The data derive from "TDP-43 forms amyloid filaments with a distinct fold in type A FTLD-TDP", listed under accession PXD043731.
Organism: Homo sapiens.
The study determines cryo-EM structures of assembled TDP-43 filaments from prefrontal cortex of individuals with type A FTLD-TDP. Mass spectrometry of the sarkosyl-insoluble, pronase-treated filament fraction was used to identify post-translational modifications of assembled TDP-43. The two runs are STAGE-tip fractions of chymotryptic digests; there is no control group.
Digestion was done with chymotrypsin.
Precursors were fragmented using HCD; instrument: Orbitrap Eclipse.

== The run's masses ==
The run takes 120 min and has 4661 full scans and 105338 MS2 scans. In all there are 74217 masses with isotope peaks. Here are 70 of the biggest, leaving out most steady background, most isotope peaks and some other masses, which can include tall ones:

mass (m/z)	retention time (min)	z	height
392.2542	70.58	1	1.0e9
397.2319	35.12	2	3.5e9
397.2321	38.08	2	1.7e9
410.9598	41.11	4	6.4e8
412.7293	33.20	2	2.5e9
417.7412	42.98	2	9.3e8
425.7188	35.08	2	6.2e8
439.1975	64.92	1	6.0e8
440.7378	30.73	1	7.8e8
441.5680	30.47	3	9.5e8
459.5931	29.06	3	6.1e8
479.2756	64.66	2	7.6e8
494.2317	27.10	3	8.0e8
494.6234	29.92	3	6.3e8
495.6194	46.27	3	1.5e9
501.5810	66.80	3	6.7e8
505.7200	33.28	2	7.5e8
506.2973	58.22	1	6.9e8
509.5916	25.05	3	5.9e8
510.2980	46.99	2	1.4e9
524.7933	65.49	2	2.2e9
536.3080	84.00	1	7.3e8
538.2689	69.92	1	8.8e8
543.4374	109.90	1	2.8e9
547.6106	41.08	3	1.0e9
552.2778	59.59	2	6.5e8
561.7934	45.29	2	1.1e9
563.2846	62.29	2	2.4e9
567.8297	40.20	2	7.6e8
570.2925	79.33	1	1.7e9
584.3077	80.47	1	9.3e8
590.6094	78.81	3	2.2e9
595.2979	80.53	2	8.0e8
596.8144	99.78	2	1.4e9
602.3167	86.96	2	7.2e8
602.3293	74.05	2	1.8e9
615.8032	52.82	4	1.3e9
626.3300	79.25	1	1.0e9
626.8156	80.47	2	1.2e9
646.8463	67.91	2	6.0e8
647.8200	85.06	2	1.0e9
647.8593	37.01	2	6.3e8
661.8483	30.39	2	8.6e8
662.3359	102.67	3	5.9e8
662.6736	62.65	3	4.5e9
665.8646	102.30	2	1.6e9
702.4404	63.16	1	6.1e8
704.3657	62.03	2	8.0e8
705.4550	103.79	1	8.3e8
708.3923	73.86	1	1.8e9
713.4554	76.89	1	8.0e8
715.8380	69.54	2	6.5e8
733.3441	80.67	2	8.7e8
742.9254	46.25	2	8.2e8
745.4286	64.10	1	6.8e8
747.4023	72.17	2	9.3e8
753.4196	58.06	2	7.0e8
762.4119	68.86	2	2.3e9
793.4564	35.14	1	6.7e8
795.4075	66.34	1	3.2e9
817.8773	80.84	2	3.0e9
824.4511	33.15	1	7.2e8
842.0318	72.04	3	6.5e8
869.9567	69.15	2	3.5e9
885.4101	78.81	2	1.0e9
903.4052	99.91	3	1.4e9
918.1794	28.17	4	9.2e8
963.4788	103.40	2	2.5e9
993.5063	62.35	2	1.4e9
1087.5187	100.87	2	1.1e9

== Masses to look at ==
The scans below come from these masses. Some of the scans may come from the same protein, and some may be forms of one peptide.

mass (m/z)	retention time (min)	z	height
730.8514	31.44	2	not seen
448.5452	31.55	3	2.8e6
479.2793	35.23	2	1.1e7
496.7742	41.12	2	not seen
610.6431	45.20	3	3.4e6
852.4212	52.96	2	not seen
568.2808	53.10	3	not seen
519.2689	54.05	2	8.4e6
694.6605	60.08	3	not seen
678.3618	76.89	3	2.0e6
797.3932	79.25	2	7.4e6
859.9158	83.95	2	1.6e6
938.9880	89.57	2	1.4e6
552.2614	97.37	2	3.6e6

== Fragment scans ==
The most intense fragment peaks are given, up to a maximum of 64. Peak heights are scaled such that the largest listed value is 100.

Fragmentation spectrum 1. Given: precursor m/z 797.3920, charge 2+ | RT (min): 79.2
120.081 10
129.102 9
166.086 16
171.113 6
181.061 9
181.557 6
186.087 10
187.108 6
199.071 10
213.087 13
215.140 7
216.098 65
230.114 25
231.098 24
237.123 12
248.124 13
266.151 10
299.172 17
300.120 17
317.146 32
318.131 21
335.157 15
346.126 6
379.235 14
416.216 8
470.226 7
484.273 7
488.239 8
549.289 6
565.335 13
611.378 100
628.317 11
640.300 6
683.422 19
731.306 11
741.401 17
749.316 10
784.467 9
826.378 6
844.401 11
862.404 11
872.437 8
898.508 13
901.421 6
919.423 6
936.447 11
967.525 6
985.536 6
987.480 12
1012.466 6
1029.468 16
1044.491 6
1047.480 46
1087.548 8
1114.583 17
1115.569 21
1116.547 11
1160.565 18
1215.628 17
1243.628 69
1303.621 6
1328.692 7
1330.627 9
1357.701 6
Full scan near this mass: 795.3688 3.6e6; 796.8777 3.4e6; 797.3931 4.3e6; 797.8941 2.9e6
Fragment annotation: 171.113: b2, 230.114: y2-H2O, 231.098: y2-NH3, 248.124: y2, 299.172: internal LGQ, 317.146: y3-H2O, 318.131: y3-NH3, 335.157: y3, 416.216: y4-H2O, 470.226: b5-H2O, 488.239: b5, 731.306: b7-H2O, 749.316: b7, 862.404: b8, 919.423: b9, 1029.468: b10-H2O, 1047.480: b10, 1160.565: b11
Hits:
1. LGSTEC[+57.0215]TLGQIVSQT	confident

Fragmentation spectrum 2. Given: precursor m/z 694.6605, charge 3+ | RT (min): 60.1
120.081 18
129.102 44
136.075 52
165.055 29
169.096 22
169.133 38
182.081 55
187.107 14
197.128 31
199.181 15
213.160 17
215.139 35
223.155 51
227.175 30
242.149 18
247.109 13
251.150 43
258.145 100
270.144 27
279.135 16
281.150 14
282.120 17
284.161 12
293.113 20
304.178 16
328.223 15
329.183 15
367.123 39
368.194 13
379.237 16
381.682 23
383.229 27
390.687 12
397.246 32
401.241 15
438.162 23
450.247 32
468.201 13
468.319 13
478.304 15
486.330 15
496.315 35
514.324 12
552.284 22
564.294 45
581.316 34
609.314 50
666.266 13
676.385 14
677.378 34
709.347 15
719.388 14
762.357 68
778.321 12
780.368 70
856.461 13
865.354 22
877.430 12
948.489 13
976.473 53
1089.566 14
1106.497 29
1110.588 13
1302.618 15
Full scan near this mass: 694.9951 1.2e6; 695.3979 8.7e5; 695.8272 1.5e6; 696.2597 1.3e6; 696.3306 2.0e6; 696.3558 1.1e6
Fragment annotation: 136.075: imm(Y), 169.133: internal PV-CO, 182.081: y1, 197.128: internal PV, 213.160: internal VL, 223.155: a2, 242.149: internal LQ, 251.150: b2, 282.120: internal SGH, 284.161: internal SPV, 293.113: y2-H2O, 304.178: b3-H2O, 329.183: internal LQS, 381.682: b7-H2O^2+, 390.687: b7^2+, 397.246: internal SPVL, 450.247: b4, 468.201: internal SGHW, 564.294: b5, 609.314: b11^2+, 762.357: b7-H2O, 778.321: y6, 780.368: b7, 865.354: y7, 877.430: b8, 948.489: a9, 976.473: b9, 1089.566: b10, 1106.497: y9, 1302.618: y11
Hits:
1. HIAQNESPVLQSGHWSEY	confident

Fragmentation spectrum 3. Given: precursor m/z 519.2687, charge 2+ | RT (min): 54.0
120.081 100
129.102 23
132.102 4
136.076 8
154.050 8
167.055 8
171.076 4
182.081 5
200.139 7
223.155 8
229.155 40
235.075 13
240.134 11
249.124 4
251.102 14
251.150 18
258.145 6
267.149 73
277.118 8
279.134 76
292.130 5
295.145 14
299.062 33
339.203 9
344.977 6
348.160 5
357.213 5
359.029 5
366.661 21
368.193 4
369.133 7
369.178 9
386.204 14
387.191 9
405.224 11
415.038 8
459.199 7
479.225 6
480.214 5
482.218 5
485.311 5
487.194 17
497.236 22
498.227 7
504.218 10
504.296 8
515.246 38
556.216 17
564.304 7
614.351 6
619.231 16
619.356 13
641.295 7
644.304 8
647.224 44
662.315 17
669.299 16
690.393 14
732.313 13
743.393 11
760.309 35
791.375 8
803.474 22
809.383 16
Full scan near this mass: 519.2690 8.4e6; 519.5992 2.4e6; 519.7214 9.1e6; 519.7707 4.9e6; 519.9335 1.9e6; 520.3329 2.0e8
Fragment annotation: 120.081: imm(F), 132.102: y1, 229.155: y2, 267.149: a2, 295.145: b2, 339.203: y3-H2O, 357.213: y3, 368.193: internal EKQ-H2O, 369.178: internal EEK-H2O, 386.204: internal EKQ, 387.191: internal EEK, 485.311: y4, 515.246: internal EEKQ, 614.351: y5, 743.393: y6, 791.375: b6-H2O, 809.383: b6
Hits:
1. FFEEKQPL	confident

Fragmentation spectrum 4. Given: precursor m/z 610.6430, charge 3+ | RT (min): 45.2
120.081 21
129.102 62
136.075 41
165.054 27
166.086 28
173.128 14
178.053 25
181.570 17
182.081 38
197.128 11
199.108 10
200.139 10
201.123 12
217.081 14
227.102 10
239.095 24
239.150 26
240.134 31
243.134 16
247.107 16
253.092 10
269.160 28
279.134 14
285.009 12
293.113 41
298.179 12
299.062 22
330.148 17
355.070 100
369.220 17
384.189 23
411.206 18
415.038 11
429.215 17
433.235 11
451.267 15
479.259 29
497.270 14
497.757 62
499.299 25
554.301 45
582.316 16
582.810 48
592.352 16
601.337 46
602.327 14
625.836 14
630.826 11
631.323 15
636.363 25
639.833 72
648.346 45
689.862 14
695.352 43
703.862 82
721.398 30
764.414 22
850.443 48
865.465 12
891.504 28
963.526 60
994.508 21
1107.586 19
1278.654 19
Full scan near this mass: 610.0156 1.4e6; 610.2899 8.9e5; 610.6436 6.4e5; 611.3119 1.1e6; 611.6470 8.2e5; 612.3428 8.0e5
Fragment annotation: 136.075: imm(Y), 182.081: y1, 293.113: y2-H2O, 433.235: b7^2+, 497.757: b8^2+, 499.299: b4, 554.301: b9^2+, 582.810: b10^2+, 630.826: b11-H2O^2+, 631.323: b11-NH3^2+, 636.363: b5, 639.833: b11^2+, 695.352: b12-NH3^2+, 703.862: b12^2+, 764.414: b6, 865.465: b7, 994.508: b8, 1107.586: b9, 1278.654: b11
Hits:
1. TRLQHQTELGNQLEY	confident

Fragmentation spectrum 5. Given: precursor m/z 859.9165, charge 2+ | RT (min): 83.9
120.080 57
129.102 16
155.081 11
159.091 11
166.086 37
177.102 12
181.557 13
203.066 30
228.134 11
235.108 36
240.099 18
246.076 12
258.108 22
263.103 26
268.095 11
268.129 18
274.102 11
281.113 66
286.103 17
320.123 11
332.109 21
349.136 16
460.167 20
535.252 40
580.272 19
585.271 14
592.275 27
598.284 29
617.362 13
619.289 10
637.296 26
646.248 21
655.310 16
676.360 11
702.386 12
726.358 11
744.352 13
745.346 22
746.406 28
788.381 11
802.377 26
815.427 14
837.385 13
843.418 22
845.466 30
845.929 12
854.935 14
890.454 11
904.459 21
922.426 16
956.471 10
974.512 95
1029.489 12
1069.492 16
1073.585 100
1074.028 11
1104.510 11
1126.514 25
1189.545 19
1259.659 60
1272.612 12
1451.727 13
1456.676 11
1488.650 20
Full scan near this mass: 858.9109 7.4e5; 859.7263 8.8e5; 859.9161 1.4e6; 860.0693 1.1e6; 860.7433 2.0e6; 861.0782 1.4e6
Fragment annotation: 159.091: imm(W), 203.066: b2, 332.109: b3, 460.167: b4, 617.362: y5, 646.248: b5, 746.406: y6, 845.466: y7, 974.512: y8, 1073.585: y9, 1259.659: y10, 1488.650: b12
Hits:
1. SDEQWVEVERTEVL	confident

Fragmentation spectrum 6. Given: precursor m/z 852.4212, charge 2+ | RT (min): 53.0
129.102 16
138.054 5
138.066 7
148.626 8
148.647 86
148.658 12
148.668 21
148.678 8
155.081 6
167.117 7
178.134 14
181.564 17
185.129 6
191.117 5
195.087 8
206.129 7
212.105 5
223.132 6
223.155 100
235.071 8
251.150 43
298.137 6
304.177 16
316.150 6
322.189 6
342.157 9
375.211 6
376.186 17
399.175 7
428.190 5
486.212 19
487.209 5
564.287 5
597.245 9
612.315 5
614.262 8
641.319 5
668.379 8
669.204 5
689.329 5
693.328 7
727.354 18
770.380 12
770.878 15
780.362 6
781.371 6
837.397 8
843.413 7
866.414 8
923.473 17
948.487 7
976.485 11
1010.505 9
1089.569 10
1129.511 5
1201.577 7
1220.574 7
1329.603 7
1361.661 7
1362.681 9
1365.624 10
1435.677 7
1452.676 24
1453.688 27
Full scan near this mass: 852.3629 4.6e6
Fragment annotation: 185.129: internal IA, 195.087: internal GH, 223.155: a2, 251.150: b2, 304.177: b3-H2O, 322.189: b3, 342.157: y2, 399.175: y3, 486.212: y4, 564.287: b5, 597.245: y5-NH3, 614.262: y5, 693.328: b6, 727.354: y6, 780.362: b7, 781.371: b7 M+1, 843.413: prec-NH3^2+, 923.473: y8, 948.487: a9, 976.485: b9, 1010.505: y9, 1089.569: b10, 1361.661: b13, 1435.677: y13-NH3, 1452.676: y13, 1453.688: y13 M+1
Hits:
1. HIAQNESPVLQSGHW isolated at M+1	confident

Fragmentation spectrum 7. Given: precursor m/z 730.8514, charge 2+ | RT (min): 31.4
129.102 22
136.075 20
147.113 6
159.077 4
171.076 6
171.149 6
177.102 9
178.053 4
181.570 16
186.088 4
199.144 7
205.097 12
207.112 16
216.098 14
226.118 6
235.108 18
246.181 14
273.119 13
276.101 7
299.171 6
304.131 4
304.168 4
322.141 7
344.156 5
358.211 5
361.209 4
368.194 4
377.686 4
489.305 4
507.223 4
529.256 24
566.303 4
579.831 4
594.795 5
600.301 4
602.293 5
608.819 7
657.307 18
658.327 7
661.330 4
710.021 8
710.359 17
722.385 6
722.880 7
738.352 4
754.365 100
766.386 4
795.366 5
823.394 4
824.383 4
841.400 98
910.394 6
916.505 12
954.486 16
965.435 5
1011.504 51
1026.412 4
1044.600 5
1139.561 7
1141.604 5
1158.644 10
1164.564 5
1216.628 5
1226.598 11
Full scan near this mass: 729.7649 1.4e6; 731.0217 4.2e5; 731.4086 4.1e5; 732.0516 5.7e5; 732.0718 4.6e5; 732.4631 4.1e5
Fragment annotation: 136.075: imm(Y), 159.077: internal AS, 186.088: internal QG, 207.112: a2, 216.098: internal SQ, 226.118: internal PGA, 235.108: b2, 273.119: internal SQG, 276.101: y2, 299.171: internal QGI, 304.131: b3-H2O, 322.141: b3, 344.156: internal ASQG, 377.686: y7^2+, 507.223: b5, 529.256: y4, 600.301: y5, 602.293: b6-H2O, 657.307: y6, 754.365: y7, 823.394: y8-H2O, 824.383: y8-NH3, 841.400: y8, 954.486: y9, 1011.504: y10, 1139.561: y11, 1226.598: y12
Hits:
1. YASQGISPGAPRPC[+57.0215]	confident

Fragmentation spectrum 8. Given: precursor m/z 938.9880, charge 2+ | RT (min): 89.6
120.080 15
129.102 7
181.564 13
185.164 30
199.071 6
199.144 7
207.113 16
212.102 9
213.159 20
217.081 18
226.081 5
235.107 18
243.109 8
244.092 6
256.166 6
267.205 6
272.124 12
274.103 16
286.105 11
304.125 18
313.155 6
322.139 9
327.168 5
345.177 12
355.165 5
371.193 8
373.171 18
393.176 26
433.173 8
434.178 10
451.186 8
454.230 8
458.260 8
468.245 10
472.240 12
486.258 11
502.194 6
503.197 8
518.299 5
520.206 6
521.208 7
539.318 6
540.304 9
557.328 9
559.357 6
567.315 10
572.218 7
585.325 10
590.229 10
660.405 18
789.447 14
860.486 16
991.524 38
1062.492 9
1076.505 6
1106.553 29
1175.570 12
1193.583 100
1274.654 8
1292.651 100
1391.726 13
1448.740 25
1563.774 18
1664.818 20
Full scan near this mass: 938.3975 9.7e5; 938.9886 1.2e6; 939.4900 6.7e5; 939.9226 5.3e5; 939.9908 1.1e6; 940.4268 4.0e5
Fragment annotation: 185.164: a2, 199.071: internal TD-H2O, 199.144: internal VV, 213.159: b2, 217.081: internal TD, 256.166: internal GVV, 272.124: internal DGV, 274.103: internal TDG, 371.193: internal DGVV, 373.171: internal TDGV, 433.173: internal VSDM, 458.260: a5, 468.245: b5-H2O, 486.258: b5, 557.328: a6, 559.357: y5, 567.315: b6-H2O, 585.325: b6, 660.405: y6, 789.447: y7, 860.486: y8, 991.524: y9, 1106.553: y10, 1175.570: y11-H2O, 1193.583: y11, 1274.654: y12-H2O, 1292.651: y12, 1391.726: y13, 1448.740: y14, 1563.774: y15, 1664.818: y16
Hits:
1. VLTDGVVSDMAETRTAIV	confident

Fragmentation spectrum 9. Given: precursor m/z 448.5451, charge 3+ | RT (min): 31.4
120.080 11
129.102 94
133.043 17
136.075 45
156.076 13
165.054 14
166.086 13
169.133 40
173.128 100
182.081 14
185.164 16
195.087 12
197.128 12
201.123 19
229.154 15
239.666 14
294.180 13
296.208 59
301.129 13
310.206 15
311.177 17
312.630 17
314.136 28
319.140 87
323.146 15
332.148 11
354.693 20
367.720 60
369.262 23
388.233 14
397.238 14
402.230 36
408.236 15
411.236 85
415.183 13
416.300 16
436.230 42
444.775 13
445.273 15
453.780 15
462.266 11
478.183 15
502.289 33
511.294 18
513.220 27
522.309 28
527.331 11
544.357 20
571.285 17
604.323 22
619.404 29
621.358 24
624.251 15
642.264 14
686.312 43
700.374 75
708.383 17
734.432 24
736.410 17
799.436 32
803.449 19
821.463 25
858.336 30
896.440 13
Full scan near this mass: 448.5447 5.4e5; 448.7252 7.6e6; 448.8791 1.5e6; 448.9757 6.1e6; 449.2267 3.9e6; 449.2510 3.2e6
Fragment annotation: 133.043: imm(C(cam)), 173.128: a2, 201.123: b2, 229.154: y2, 522.309: y4, 736.410: y6, 896.440: y7
Hits:
1. SLC[+57.0215]SC[+57.0215]DVHRPL	likely

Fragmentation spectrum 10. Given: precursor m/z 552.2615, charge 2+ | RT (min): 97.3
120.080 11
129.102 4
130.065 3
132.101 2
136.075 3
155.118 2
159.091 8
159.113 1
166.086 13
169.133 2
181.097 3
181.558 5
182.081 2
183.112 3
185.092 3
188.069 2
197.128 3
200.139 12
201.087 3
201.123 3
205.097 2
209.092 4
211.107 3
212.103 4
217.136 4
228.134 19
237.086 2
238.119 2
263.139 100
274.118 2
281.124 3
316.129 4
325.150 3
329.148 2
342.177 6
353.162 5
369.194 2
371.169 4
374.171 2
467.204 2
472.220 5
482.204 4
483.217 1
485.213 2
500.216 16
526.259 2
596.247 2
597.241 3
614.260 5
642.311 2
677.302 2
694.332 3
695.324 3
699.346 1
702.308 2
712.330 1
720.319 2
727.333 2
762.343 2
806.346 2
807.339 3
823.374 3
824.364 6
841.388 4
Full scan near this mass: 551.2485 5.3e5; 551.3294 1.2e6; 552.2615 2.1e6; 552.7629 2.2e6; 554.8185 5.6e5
Fragment annotation: 120.080: imm(F), 159.091: imm(W), 166.086: y1, 185.092: internal PS, 200.139: a2, 211.107: b2-NH3, 212.103: internal NP, 228.134: b2, 263.139: y2, 274.118: internal SW, 316.129: internal WE, 325.150: b3-NH3, 342.177: b3, 353.162: internal PSW-H2O, 371.169: internal PSW, 374.171: y3-H2O, 485.213: internal NPSW, 500.216: internal PSWE, 526.259: b5, 694.332: b6-H2O, 762.343: y6, 823.374: b7-H2O, 824.364: b7-NH3, 841.388: b7
Hits:
1. NLNPSWEPF	confident

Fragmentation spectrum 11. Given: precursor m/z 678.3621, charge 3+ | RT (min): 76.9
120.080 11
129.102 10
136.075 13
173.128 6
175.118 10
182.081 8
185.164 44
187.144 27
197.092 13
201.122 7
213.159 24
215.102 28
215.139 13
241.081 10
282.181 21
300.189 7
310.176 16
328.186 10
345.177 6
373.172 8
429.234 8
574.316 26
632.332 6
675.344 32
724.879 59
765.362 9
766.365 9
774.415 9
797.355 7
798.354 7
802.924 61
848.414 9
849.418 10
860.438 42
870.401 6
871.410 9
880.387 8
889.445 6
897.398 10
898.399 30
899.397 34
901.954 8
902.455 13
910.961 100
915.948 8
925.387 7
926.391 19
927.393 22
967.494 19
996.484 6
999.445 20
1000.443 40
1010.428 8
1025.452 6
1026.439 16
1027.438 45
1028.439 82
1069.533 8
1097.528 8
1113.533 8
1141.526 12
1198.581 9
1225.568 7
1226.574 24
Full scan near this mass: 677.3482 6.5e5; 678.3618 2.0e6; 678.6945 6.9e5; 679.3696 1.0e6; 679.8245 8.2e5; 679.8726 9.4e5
Fragment annotation: 175.118: y1, 185.164: a2, 213.159: b2, 373.172: internal TDGV, 429.234: b4, 574.316: y10^2+, 675.344: y12^2+, 724.879: y13^2+, 774.415: y14^2+, 802.924: y15^2+, 860.438: y16^2+, 901.954: y17-H2O^2+, 902.455: y17-NH3^2+, 910.961: y17^2+, 967.494: y18^2+
Hits:
1. VLTDGVVSDMAETRTAIVR	confident

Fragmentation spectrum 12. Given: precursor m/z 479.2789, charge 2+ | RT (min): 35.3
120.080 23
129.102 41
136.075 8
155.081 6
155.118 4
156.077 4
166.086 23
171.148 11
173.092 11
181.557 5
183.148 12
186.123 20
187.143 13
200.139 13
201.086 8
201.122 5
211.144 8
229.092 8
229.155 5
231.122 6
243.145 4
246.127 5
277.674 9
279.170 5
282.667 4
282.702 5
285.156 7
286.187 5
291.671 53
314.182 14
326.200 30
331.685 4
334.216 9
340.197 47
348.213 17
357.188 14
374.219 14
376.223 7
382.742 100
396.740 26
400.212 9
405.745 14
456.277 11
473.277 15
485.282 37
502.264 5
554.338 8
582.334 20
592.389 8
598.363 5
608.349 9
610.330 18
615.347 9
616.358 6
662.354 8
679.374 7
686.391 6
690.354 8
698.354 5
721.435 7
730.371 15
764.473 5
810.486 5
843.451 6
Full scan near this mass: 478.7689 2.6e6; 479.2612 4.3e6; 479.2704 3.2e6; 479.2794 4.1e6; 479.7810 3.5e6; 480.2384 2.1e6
Fragment annotation: 120.080: imm(F), 166.086: y1, 173.092: a2, 201.086: b2, 243.145: b4^2+, 279.170: y2, 282.667: b5-H2O^2+, 291.671: b5^2+, 331.685: b6-NH3^2+, 340.197: b6^2+, 357.188: b3, 376.223: y3, 396.740: b7^2+, 473.277: y4, 485.282: b4, 554.338: a5, 582.334: b5
Hits:
1. AERKPPLF	confident

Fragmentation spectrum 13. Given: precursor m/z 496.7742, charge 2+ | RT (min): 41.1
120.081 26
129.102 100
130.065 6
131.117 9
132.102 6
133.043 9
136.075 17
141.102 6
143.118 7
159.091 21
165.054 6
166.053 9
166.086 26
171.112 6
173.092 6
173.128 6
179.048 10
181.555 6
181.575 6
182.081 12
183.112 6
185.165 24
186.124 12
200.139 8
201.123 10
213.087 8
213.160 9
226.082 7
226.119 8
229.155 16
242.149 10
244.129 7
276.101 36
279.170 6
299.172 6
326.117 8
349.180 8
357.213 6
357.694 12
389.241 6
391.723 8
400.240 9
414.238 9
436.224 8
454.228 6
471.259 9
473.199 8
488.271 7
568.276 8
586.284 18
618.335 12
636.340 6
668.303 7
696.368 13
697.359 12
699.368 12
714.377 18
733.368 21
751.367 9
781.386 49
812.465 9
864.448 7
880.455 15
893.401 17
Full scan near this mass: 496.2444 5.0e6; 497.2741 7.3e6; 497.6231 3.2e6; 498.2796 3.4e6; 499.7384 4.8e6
Fragment annotation: 120.081: imm(F), 166.086: y1, 279.170: y2, 349.180: b6-NH3^2+, 357.213: b3, 357.694: b6^2+, 414.238: b7^2+, 454.228: b4-NH3, 471.259: b4, 473.199: internal DNKD, 488.271: prec-NH3^2+, 618.335: y5-H2O, 636.340: y5, 696.368: b6-H2O, 697.359: b6-NH3, 714.377: b6, 751.367: y6, 864.448: y7
Hits:
1. KLDNKDLF	confident

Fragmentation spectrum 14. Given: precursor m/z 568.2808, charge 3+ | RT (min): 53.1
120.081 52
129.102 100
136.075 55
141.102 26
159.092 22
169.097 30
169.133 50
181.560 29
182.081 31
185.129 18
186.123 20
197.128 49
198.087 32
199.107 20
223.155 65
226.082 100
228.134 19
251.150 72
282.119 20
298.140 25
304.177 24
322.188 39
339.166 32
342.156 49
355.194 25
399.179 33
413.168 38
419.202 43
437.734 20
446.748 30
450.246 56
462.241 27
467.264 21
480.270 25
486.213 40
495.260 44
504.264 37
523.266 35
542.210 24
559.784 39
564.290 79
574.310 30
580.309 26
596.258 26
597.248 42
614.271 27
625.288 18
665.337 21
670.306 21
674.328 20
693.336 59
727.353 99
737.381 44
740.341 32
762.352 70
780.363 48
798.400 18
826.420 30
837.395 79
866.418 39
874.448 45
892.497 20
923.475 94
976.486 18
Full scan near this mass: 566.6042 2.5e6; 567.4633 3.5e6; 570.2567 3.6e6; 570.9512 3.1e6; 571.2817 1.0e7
Relative to scan 2, this peptide measures about 379.14 Da lighter. Shared peaks include scan 2's b2, b4, b5, b7 and b9. Moved by the same mass: scan 2's y6 to 399.179 (y3 here), y7 to 486.213 (y4 here), y9 to 727.353 (y6 here), y11 to 923.475 (y8 here).
Fragment annotation: 159.092: imm(W), 169.133: internal PV-CO, 185.129: internal IA, 197.128: internal PV, 223.155: a2, 251.150: b2, 282.119: internal SGH, 304.177: b3-H2O, 322.188: b3, 342.156: y2, 399.179: y3, 450.246: b4, 462.241: y8^2+, 486.213: y4, 564.290: b5, 596.258: y5-H2O, 597.248: y5-NH3, 614.271: y5, 665.337: a6, 693.336: b6, 727.353: y6, 762.352: b7-H2O, 780.363: b7, 826.420: y7, 923.475: y8, 976.486: b9
Hits:
1. HIAQNESPVLQSGHW	confident

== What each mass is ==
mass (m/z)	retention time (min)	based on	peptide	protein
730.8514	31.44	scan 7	YASQGISPGAPRPC[+57.0215]	CPNE6
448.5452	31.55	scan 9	SLC[+57.0215]SC[+57.0215]DVHRPL (uncertain)	CPNE6, if the peptide is right
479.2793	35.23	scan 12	AERKPPLF	TAOK2 (or a close relative)
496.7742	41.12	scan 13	KLDNKDLF	CPNE6 (or a close relative)
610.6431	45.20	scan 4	TRLQHQTELGNQLEY	TAOK2
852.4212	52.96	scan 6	HIAQNESPVLQSGHW isolated at M+1	TAOK2
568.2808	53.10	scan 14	HIAQNESPVLQSGHW	TAOK2
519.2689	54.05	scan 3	FFEEKQPL	CPNE6
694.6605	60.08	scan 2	HIAQNESPVLQSGHWSEY	TAOK2
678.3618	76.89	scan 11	VLTDGVVSDMAETRTAIVR	CPNE6
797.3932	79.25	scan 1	LGSTEC[+57.0215]TLGQIVSQT	CPNE6
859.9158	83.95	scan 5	SDEQWVEVERTEVL	CPNE6
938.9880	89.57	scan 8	VLTDGVVSDMAETRTAIV	CPNE6
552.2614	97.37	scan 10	NLNPSWEPF	CPNE6

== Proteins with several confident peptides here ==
- Scans 1, 3, 5, 7, 8, 10, 11 and 13: 8 peptides of Copine-6 (CPNE6, O95741). These scans cover residues 50-63, 80-87, 107-121, 162-169, 199-207, 440-458 and 534-547 of its 557 residues. 1 of the peptides could also come from a close relative. Scan 9 may belong here too.
- Scans 2, 4, 6, 12 and 14: 4 peptides of Serine/threonine-protein kinase TAO2 (TAOK2, Q9UL54). These scans cover residues 219-226, 236-253 and 706-720 of its 1235 residues. 1 of the peptides could also come from a close relative.